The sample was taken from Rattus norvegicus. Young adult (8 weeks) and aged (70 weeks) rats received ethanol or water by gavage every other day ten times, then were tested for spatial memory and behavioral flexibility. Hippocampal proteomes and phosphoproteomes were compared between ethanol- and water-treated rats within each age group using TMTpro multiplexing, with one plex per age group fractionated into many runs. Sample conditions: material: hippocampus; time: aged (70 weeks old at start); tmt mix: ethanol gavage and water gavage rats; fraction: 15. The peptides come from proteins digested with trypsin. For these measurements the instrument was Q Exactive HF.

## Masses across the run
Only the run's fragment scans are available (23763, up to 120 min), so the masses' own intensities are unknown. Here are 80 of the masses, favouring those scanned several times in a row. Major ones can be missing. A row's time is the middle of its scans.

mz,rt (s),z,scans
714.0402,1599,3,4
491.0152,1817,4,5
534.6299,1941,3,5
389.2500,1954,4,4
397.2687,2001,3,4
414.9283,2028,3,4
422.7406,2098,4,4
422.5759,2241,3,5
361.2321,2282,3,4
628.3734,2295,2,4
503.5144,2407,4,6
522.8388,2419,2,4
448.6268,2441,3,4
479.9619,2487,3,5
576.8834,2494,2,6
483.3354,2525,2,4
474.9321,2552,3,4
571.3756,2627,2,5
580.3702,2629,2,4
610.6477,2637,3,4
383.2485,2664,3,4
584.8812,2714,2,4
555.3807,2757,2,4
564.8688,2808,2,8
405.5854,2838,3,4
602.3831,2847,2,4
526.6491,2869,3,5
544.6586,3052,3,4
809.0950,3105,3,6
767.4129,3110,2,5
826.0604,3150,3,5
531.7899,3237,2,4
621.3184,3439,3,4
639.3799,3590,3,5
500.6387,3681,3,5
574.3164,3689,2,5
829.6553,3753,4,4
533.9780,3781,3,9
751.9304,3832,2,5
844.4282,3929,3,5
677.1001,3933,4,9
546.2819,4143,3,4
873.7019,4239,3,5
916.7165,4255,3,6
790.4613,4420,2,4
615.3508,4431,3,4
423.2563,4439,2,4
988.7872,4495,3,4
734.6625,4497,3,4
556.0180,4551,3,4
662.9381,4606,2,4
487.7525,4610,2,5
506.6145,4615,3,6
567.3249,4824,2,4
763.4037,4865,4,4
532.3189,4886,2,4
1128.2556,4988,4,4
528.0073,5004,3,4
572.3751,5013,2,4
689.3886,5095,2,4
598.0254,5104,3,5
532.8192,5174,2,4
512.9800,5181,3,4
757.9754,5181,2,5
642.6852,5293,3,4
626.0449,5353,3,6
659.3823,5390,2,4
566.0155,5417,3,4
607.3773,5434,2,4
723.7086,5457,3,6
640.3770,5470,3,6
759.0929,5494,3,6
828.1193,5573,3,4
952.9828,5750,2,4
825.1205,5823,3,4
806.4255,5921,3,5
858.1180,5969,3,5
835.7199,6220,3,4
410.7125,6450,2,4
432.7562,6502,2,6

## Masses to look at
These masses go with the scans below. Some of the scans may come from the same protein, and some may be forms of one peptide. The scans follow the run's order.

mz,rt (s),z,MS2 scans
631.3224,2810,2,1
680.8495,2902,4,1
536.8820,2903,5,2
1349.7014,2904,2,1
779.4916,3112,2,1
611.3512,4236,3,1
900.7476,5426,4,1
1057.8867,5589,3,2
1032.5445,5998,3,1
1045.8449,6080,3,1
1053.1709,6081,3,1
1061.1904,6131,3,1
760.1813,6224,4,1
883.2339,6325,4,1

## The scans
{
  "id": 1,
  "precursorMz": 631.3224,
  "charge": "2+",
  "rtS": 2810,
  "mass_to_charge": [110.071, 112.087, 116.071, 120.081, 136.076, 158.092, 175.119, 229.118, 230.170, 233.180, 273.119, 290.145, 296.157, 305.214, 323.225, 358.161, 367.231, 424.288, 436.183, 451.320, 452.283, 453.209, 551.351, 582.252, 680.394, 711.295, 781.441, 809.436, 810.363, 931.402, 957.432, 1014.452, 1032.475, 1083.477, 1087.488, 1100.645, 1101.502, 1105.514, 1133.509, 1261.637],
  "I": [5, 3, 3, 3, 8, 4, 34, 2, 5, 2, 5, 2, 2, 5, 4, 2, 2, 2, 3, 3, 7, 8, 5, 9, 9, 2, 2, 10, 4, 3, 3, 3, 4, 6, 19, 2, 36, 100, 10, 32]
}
Likeliest peptide: (+304.21)-FVEEYDR
Confidence: 99%
Competing matches: n/a
Protein: Angiotensin-converting enzyme (Ace, P47820)
Ion assignments: imm(R-NH3) (112.087), imm(F) (120.081), imm(Y) (136.076), y1-NH3 (158.092), y1 (175.119), y2-NH3 (273.119), y2 (290.145), tag ion (305.214), int VEE (358.161), a1 (424.288), y3-NH3 (436.183), b1 (452.283), y3 (453.209), b2 (551.351), y4 (582.252), b3 (680.394), y5 (711.295), a4 (781.441), b4 (809.436), y6 (810.363), prec (1261.637)

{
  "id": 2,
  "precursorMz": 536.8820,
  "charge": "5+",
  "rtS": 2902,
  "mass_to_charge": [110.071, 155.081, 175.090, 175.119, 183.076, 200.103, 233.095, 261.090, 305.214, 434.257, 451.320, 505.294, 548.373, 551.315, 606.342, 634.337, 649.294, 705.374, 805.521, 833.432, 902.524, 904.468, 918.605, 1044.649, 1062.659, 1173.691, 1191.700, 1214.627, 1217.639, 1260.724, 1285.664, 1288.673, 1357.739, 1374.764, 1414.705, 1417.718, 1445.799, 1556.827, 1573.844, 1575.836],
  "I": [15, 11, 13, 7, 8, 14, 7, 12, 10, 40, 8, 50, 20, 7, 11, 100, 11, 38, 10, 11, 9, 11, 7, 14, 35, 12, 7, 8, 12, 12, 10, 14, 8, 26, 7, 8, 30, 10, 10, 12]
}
Likeliest peptide: (+304.21)-EAEAQAAMEANS(-18.01)EGSLTRPK(+304.21)
Confidence: 65%
Competing matches: (+304.21)-EAEAQAAMEANSEGS(-18.01)LTRPK(+304.21), probability 15%; (+304.21)-EAEAQAAMEANSE(-18.01)GSLTRPK(+304.21), probability 10%
Protein: Complexin-1 (Cplx1, P63041)
Ion assignments under the best match: int AQ (200.103), int ME-CO (233.095), int ME (261.090), tag ion (305.214), b1 (434.257), y1 (451.320), b2 (505.294), y2 (548.373), a3 (606.342), b3 (634.337), b4 (705.374), y4 (805.521), b5 (833.432), b6 (904.468), y5 (918.605), y7-H2O (1044.649), y7 (1062.659), y8-H2O (1173.691), y8 (1191.700), y9 (1260.724), y10-NH3 (1357.739), y10 (1374.764), y11 (1445.799), y12-H2O (1556.827)

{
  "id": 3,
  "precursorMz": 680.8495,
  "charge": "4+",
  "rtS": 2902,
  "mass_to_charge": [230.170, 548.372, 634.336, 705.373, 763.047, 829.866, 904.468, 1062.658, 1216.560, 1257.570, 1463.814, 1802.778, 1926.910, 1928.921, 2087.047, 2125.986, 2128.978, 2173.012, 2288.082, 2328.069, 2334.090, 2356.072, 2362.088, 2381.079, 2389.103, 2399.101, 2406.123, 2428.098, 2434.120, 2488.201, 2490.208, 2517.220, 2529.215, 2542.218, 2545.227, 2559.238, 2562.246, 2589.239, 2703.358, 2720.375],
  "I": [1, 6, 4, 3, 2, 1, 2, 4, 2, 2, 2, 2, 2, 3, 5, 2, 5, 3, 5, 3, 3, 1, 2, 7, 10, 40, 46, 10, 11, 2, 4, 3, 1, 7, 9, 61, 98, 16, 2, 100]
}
Likeliest peptide: (+304.21)-EAEAQAAMEANSEGSLTRPK(+304.21) with a sodium ion in place of a proton (+21.982 Da) (unlocalised)
Confidence: 40%
Competing matches: other, probability 60%
Protein: Complexin-1 (Cplx1, P63041), if the peptide is right
Ion assignments: y2 (548.372), b3 (634.336), b4 (705.373), y19(3+) (763.047), b6 (904.468), y7 (1062.658), b9 (1257.570), y11 (1463.814), b15 (1802.778), y17 (2087.047), b18 (2173.012), prec (2720.375)

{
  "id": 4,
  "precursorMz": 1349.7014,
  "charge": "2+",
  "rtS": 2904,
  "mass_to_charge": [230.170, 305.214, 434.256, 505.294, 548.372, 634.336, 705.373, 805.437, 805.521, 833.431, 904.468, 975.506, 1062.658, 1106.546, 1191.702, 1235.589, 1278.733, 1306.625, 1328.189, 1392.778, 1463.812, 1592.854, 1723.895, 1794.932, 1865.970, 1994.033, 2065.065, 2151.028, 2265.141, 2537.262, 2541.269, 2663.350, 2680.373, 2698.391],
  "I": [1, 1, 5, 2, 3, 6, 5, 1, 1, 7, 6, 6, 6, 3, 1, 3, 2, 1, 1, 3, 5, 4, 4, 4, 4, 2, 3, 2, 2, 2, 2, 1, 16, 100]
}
Likeliest peptide: (+304.21)-EAEAQAAMEANSEGSLTRPK(+304.21)
Confidence: 99%
Competing matches: n/a
Protein: Complexin-1 (Cplx1, P63041)
Ion assignments: tag ion (305.214), b1 (434.256), b2 (505.294), y2 (548.372), b3 (634.336), b4 (705.373), a5 (805.437), y4 (805.521), b5 (833.431), b6 (904.468), b7 (975.506), y7 (1062.658), b8 (1106.546), y8 (1191.702), b9 (1235.589), y9 (1278.733), b10 (1306.625), y10 (1392.778), y11 (1463.812), y12 (1592.854), y13 (1723.895), y14 (1794.932), y15 (1865.970), y16 (1994.033), y17 (2065.065), b18 (2151.028), y19 (2265.141), prec (2698.391)

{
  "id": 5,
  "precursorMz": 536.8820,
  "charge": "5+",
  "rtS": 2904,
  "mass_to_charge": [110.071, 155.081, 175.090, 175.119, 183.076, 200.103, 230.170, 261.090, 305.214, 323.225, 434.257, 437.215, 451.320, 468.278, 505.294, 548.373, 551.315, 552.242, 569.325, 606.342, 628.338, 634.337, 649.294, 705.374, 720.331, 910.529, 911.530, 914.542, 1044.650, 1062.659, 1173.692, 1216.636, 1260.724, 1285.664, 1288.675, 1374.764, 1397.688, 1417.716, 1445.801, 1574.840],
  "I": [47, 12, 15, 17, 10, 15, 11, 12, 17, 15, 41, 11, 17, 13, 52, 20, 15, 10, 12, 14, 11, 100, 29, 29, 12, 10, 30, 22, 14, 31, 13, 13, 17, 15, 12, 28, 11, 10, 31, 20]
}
Likeliest peptide: (+304.21)-EAEAQAAMEANSEGSLT(-18.01)RPK(+304.21)
Confidence: 30%
Competing matches: (+304.21)-EAEAQAAMEANSEGS(-18.01)LTRPK(+304.21), probability 25%; (+304.21)-EAEAQAAMEANSE(-18.01)GSLTRPK(+304.21), probability 15%; (+304.21)-EAEAQAAMEANS(-18.01)EGSLTRPK(+304.21), probability 15%
Protein: Complexin-1 (Cplx1, P63041)
Ion assignments under the best match: int AQ (200.103), int ME (261.090), tag ion (305.214), b1 (434.257), y1 (451.320), b2 (505.294), y2 (548.373), a3 (606.342), b3 (634.337), b4 (705.374), y7 (1044.650), y8 (1173.692), y9 (1260.724), y10 (1374.764), y11 (1445.801), y12 (1574.840)

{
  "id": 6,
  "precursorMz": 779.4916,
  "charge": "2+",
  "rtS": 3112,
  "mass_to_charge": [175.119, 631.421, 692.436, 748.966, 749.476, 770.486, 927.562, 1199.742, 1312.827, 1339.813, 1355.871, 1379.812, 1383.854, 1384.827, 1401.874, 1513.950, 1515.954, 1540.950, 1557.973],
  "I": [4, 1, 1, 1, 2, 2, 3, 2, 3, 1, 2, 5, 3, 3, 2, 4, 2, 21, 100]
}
Likeliest peptide: (+304.21)-GIRPGLTTVLAR
Confidence: 90%
Competing matches: n/a
Protein: DnaJ homolog subfamily C member 11 (Dnajc11, A6IUF7)
Ion assignments: y1 (175.119), b3 (631.421), b11(2+) (692.436), prec-H2O(2+) (770.486), y9 (927.562), b9 (1199.742), b10 (1312.827), a11 (1355.871), b11 (1383.854), prec (1557.973)

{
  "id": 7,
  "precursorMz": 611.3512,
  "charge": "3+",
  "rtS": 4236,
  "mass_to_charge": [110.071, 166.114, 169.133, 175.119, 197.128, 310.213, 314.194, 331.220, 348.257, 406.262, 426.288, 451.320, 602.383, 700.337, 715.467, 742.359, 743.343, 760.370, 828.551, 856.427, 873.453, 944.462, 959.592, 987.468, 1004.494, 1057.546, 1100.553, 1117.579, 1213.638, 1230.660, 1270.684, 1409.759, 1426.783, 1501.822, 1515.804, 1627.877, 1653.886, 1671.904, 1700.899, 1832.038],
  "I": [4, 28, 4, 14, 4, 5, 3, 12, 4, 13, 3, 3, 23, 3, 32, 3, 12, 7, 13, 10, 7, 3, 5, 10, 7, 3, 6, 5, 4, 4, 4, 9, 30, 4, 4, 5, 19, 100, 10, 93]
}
Likeliest peptide: (+304.21)-TPVLLMLGQEDRR
Confidence: 99%
Competing matches: n/a
Protein: Acylamino-acid-releasing enzyme (Apeh, P13676)
Ion assignments: y2(2+) (166.114), int PV-CO (169.133), y1 (175.119), int PV (197.128), int PVL (310.213), y2-NH3 (314.194), y2 (331.220), b1 (406.262), b3 (602.383), b4 (715.467), y6-H2O (742.359), y6-NH3 (743.343), y6 (760.370), b5 (828.551), y7-NH3 (856.427), y7 (873.453), b6 (959.592), y8-NH3 (987.468), y8 (1004.494), y9-NH3 (1100.553), y9 (1117.579), y10-NH3 (1213.638), y10 (1230.660), y12-NH3 (1409.759), y12 (1426.783), b11 (1501.822), prec (1832.038)

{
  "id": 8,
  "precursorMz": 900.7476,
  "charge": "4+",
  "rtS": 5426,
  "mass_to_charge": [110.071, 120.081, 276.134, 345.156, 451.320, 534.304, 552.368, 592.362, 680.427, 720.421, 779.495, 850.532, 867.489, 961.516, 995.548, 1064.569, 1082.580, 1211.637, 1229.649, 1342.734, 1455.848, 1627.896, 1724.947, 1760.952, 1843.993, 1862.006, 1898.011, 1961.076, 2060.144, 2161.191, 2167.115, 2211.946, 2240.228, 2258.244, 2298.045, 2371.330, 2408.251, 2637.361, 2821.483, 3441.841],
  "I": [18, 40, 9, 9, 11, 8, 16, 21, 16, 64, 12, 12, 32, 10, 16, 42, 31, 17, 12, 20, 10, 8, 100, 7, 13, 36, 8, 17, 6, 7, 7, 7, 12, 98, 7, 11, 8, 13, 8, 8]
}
Likeliest peptide: (+304.21)-TSVQFQSFLPTVVHPGDLQTQLAVQTK(+304.21) plus a sodium ion in place of a proton (+21.982 Da), site not determined
Confidence: 90%
Competing matches: n/a
Protein: AP-2 complex subunit alpha (Ap2a1, D3ZUY8)
Ion assignments: imm(H) (110.071), imm(F) (120.081), int QF (276.134), y1 (451.320), int PTVVH (534.304), y2 (552.368), b3 (592.362), y3 (680.427), b4 (720.421), y4 (779.495), y5 (850.532), b5 (867.489), b6 (995.548), b7-H2O (1064.569), b7 (1082.580), b8-H2O (1211.637), b8 (1229.649), b9 (1342.734), y12 (1627.896), y13 (1724.947), y14-H2O (1843.993), y14 (1862.006), y15 (1961.076), y16 (2060.144), y17 (2161.191), b17 (2167.115), y18-H2O (2240.228), y18 (2258.244), y19 (2371.330), b19 (2408.251), b21 (2637.361), b23 (2821.483)

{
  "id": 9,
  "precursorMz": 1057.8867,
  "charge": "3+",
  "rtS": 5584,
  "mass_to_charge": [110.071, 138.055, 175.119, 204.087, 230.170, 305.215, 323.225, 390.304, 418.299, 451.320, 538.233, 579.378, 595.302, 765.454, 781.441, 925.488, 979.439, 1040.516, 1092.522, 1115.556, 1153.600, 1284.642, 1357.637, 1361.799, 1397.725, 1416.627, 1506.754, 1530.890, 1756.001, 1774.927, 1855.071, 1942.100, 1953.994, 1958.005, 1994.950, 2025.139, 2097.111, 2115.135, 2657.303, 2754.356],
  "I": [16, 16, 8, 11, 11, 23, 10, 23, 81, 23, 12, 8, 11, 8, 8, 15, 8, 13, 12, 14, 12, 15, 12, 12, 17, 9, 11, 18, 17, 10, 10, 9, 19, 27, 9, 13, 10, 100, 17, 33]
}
Likeliest peptide: (+304.21)-LPPPMDC(+57.02)PIALHQLMLDC(+57.02)WQK(+304.21)
Confidence: 99%
Competing matches: n/a
Protein: receptor protein-tyrosine kinase (Epha4, D3ZZK3)
Ion assignments: imm(H) (110.071), tag ion (305.215), a1 (390.304), b1 (418.299), y1 (451.320), int PPPMD (538.233), y2 (579.378), y3 (765.454), y4 (925.488), y5 (1040.516), b7 (1115.556), y6 (1153.600), y7 (1284.642), y8 (1397.725), b13 (1774.927), y19 (2657.303), y20 (2754.356)

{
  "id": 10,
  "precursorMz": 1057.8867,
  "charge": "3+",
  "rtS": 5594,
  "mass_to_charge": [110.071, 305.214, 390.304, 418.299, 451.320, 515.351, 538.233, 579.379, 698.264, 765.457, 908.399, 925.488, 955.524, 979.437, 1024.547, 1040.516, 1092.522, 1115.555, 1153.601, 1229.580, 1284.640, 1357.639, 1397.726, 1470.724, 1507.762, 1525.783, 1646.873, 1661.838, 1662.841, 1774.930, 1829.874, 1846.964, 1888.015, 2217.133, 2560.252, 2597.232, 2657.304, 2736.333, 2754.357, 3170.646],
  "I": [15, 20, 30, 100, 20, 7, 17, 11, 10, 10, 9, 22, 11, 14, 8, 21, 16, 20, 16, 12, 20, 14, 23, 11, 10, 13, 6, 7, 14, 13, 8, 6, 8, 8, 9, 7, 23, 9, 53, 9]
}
The same precursor as scan 9 and at about the same time. Shared peaks include that scan's y3, y4, y5, y6, y7, y8, y19 and y20.
Likeliest peptide: (+304.21)-LPPPMDC(+57.02)PIALHQLMLDC(+57.02)WQK(+304.21)
Confidence: 99%
Competing matches: n/a
Protein: receptor protein-tyrosine kinase (Epha4, D3ZZK3)
Ion assignments: imm(H) (110.071), tag ion (305.214), a1 (390.304), b1 (418.299), y1 (451.320), b2 (515.351), int PPPMD (538.233), y2 (579.379), int PPPMDC(+57.02) (698.264), y3 (765.457), y4 (925.488), b6 (955.524), y5 (1040.516), b7 (1115.555), y6 (1153.601), y7 (1284.640), y8 (1397.726), y9-H2O (1507.762), y9 (1525.783), b12 (1646.873), y10 (1662.841), b13 (1774.930), y12 (1846.964), b14 (1888.015), y15 (2217.133), y18 (2560.252), y19 (2657.304), y20-H2O (2736.333), y20 (2754.357)

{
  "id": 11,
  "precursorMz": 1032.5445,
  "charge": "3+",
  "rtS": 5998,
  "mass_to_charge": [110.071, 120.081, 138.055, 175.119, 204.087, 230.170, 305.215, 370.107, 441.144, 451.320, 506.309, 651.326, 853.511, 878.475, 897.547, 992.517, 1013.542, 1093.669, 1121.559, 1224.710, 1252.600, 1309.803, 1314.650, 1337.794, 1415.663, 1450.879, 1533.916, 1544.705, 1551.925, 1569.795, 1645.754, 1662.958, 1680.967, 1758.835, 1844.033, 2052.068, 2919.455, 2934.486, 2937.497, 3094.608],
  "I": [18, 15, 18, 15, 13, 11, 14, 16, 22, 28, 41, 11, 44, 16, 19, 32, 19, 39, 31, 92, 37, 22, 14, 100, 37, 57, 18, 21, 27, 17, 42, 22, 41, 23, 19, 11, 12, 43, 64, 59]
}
Likeliest peptide: (+304.21)-C(+57.02)K(+304.21)PVMIITEYMENGSLDAFLR
Confidence: 99%
Competing matches: n/a
Protein: receptor protein-tyrosine kinase (Epha4, D3ZZK3)
Ion assignments: imm(F) (120.081), y1 (175.119), tag ion (305.215), y4 (506.309), y8 (878.475), b2 (897.547), y9 (992.517), b4 (1093.669), y10 (1121.559), b5 (1224.710), y11 (1252.600), a6 (1309.803), b6 (1337.794), y12 (1415.663), b7 (1450.879), b8-H2O (1533.916), y13 (1544.705), b8 (1551.925), y14 (1645.754), b9-H2O (1662.958), b9 (1680.967), y15 (1758.835), b10 (1844.033)

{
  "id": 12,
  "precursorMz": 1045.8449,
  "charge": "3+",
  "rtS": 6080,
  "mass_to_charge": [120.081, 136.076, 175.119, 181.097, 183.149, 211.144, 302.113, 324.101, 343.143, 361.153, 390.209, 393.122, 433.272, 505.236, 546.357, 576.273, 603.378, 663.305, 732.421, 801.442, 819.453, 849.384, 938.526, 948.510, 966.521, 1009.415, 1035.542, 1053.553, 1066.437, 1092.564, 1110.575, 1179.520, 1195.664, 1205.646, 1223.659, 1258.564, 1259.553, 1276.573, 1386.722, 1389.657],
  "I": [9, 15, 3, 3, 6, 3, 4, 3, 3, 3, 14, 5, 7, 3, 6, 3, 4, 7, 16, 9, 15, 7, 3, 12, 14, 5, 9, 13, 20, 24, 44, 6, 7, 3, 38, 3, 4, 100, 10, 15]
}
Likeliest peptide: (+304.21)-QLGESFSGIYC(+57.02)SLLPLGC(+57.02)WSADSQR
Confidence: 99%
Competing matches: n/a
Protein: Acylamino-acid-releasing enzyme (Apeh, P13676)
Ion assignments: imm(F) (120.081), imm(Y) (136.076), y1 (175.119), int LP-CO (183.149), int LP (211.144), int YC(+57.02) (324.101), int C(+57.02)SL-H2O (343.143), int C(+57.02)SL (361.153), y3 (390.209), b1 (433.272), y4 (505.236), b2 (546.357), y5 (576.273), b3 (603.378), y6 (663.305), b4 (732.421), b5-H2O (801.442), b5 (819.453), y7 (849.384), a6 (938.526), b6-H2O (948.510), b6 (966.521), y8 (1009.415), b7-H2O (1035.542), b7 (1053.553), y9 (1066.437), b8-H2O (1092.564), b8 (1110.575), y10 (1179.520), a9 (1195.664), b9-H2O (1205.646), b9 (1223.659), y11-H2O (1258.564), y11-NH3 (1259.553), y11 (1276.573), b10 (1386.722), y12 (1389.657)

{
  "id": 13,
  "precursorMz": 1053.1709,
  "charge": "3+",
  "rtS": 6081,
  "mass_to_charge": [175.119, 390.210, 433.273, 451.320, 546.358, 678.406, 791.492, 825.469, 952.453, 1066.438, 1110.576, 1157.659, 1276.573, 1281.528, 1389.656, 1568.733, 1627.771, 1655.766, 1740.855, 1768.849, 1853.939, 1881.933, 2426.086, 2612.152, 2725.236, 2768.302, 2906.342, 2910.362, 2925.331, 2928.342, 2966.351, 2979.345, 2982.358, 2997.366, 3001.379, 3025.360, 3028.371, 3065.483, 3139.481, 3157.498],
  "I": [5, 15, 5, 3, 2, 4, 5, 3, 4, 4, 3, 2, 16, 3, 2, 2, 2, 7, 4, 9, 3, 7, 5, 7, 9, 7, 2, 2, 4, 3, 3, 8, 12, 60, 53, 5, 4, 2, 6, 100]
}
Likeliest peptide: no confident match

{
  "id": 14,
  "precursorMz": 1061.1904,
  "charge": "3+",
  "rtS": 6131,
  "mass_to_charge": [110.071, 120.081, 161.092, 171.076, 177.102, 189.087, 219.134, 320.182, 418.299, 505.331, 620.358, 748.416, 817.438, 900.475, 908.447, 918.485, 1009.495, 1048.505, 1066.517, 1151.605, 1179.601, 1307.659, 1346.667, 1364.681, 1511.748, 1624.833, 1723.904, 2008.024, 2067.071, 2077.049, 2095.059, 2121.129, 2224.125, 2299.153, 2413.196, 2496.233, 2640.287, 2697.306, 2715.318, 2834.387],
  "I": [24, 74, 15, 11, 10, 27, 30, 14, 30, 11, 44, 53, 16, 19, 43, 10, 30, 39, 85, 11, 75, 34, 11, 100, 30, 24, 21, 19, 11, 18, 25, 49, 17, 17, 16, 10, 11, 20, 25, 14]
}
Likeliest peptide: (+304.21)-LSDQC(+57.02)TGLQGFLVFHSFGGGTGSGFTSL
Confidence: 99%
Competing matches: n/a
Protein: Tubulin alpha-4A chain (Tuba4a, Q5XIF6)
Ion assignments: imm(H) (110.071), imm(F) (120.081), int TS-CO (161.092), int TS-H2O (171.076), int TS (189.087), y2 (219.134), y3 (320.182), b1 (418.299), b2 (505.331), b3 (620.358), b4 (748.416), b5 (908.447), b6 (1009.495), b7-H2O (1048.505), b7 (1066.517), a8 (1151.605), b8 (1179.601), b9 (1307.659), b10-H2O (1346.667), b10 (1364.681), b11 (1511.748), b12 (1624.833), b13 (1723.904), b15 (2008.024), a16 (2067.071), b16-H2O (2077.049), b16 (2095.059), b17-H2O (2224.125), b18 (2299.153), b20 (2413.196), b21-H2O (2496.233), b23-H2O (2640.287), b24-H2O (2697.306), b24 (2715.318)

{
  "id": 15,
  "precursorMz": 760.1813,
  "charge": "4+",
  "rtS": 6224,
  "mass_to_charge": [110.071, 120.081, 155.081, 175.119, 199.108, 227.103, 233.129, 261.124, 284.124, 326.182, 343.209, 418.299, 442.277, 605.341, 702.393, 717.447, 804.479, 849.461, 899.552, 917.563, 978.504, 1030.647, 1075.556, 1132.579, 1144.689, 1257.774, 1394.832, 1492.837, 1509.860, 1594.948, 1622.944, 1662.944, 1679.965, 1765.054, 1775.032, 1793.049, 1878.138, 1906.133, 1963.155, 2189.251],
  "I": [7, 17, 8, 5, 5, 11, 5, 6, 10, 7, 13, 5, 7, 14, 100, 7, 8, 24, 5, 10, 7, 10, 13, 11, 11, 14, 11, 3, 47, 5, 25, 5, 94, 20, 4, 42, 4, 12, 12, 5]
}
Likeliest peptide: (+304.21)-IIADSILNLHDLGLIGPEFPYVPAR
Confidence: 99%
Competing matches: n/a
Protein: Histone deacetylase 11 (Hdac11, A0ABK0KYX2)
Ion assignments: imm(H) (110.071), imm(F) (120.081), int GP (155.081), y1 (175.119), int PE-CO (199.108), int PE (227.103), int PY-CO (233.129), int PY (261.124), int GPE (284.124), y3-NH3 (326.182), y3 (343.209), b1 (418.299), y4 (442.277), y5 (605.341), y6 (702.393), b4 (717.447), b5 (804.479), y7 (849.461), b6-H2O (899.552), b6 (917.563), y8 (978.504), b7 (1030.647), y9 (1075.556), y10 (1132.579), b8 (1144.689), b9 (1257.774), b10 (1394.832), b11-NH3 (1492.837), b11 (1509.860), a12 (1594.948), b12 (1622.944), b13-NH3 (1662.944), b13 (1679.965), a14 (1765.054), b14-H2O (1775.032), b14 (1793.049), a15 (1878.138), b15 (1906.133), b16 (1963.155), b18 (2189.251)

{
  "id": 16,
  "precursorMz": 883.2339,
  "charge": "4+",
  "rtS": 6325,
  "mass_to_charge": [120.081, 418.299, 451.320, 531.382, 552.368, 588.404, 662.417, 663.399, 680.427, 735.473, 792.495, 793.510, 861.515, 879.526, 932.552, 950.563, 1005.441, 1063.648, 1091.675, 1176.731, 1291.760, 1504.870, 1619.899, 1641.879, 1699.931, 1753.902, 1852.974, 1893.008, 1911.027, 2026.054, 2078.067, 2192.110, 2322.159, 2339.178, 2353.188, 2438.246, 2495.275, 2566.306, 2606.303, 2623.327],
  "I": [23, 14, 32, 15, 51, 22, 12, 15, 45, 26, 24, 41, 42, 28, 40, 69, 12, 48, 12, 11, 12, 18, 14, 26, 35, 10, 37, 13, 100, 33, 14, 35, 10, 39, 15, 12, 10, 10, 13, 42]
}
Likeliest peptide: (+304.21)-LLGFGSALLDNVDPNPENFVGAGIIQTK(+304.21) with a sodium ion in place of a proton (+21.982 Da) (unlocalised)
Confidence: 90%
Competing matches: n/a
Protein: AP-2 complex subunit alpha (Ap2a1, D3ZUY8)
Ion assignments: imm(F) (120.081), b1 (418.299), y1 (451.320), b2 (531.382), y2 (552.368), b3 (588.404), y3-H2O (662.417), y3-NH3 (663.399), y3 (680.427), b4 (735.473), b5 (792.495), y4 (793.510), b6-H2O (861.515), b6 (879.526), b7-H2O (932.552), b7 (950.563), b8 (1063.648), y8 (1091.675), b9 (1176.731), b10 (1291.760), b12 (1504.870), b13 (1619.899), y13 (1699.931), y15-H2O (1893.008), y15 (1911.027), y16 (2026.054), b19-H2O (2322.159), b23-H2O (2606.303)

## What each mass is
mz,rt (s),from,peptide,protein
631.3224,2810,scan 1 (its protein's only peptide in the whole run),(+304.21)-FVEEYDR,Ace (rests on one peptide)
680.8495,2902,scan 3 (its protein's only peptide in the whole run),"(+304.21)-EAEAQAAMEANSEGSLTRPK(+304.21), carrying a sodium ion in place of a proton (+21.982 Da) at an undetermined site (only a guess)","Cplx1, if the peptide is right (rests on one peptide)"
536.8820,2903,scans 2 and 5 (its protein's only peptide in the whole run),(+304.21)-EAEAQAAMEANS(-18.01)EGSLTRPK(+304.21) (site uncertain),Cplx1 (rests on one peptide)
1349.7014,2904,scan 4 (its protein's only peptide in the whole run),(+304.21)-EAEAQAAMEANSEGSLTRPK(+304.21),Cplx1 (rests on one peptide)
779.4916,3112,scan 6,(+304.21)-GIRPGLTTVLAR,Dnajc11
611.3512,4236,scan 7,(+304.21)-TPVLLMLGQEDRR,Apeh
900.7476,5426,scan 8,"(+304.21)-TSVQFQSFLPTVVHPGDLQTQLAVQTK(+304.21) and a sodium ion in place of a proton (+21.982 Da), position not fixed by the fragments",Ap2a1
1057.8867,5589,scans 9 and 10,(+304.21)-LPPPMDC(+57.02)PIALHQLMLDC(+57.02)WQK(+304.21),Epha4
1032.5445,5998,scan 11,(+304.21)-C(+57.02)K(+304.21)PVMIITEYMENGSLDAFLR,Epha4
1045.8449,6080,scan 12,(+304.21)-QLGESFSGIYC(+57.02)SLLPLGC(+57.02)WSADSQR,Apeh
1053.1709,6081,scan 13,unknown,-
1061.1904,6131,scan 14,(+304.21)-LSDQC(+57.02)TGLQGFLVFHSFGGGTGSGFTSL,Tuba4a
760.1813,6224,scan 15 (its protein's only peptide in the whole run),(+304.21)-IIADSILNLHDLGLIGPEFPYVPAR,Hdac11 (rests on one peptide)
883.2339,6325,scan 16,(+304.21)-LLGFGSALLDNVDPNPENFVGAGIIQTK(+304.21) + a sodium ion in place of a proton (+21.982 Da) (site open),Ap2a1

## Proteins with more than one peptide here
- Scans 7 and 12: 2 peptides of Acylamino-acid-releasing enzyme (Apeh, P13676). These scans cover residues 351-375 and 665-677 of its 732 residues.
- Scans 8 and 16: 2 peptides of AP-2 complex subunit alpha (Ap2a1, D3ZUY8). These scans cover residues 784-810 and 908-935 of its 977 residues.
- Scans 9, 10 and 11: 2 peptides of receptor protein-tyrosine kinase (Epha4, D3ZZK3). These scans cover residues 692-712 and 843-863 of its 986 residues.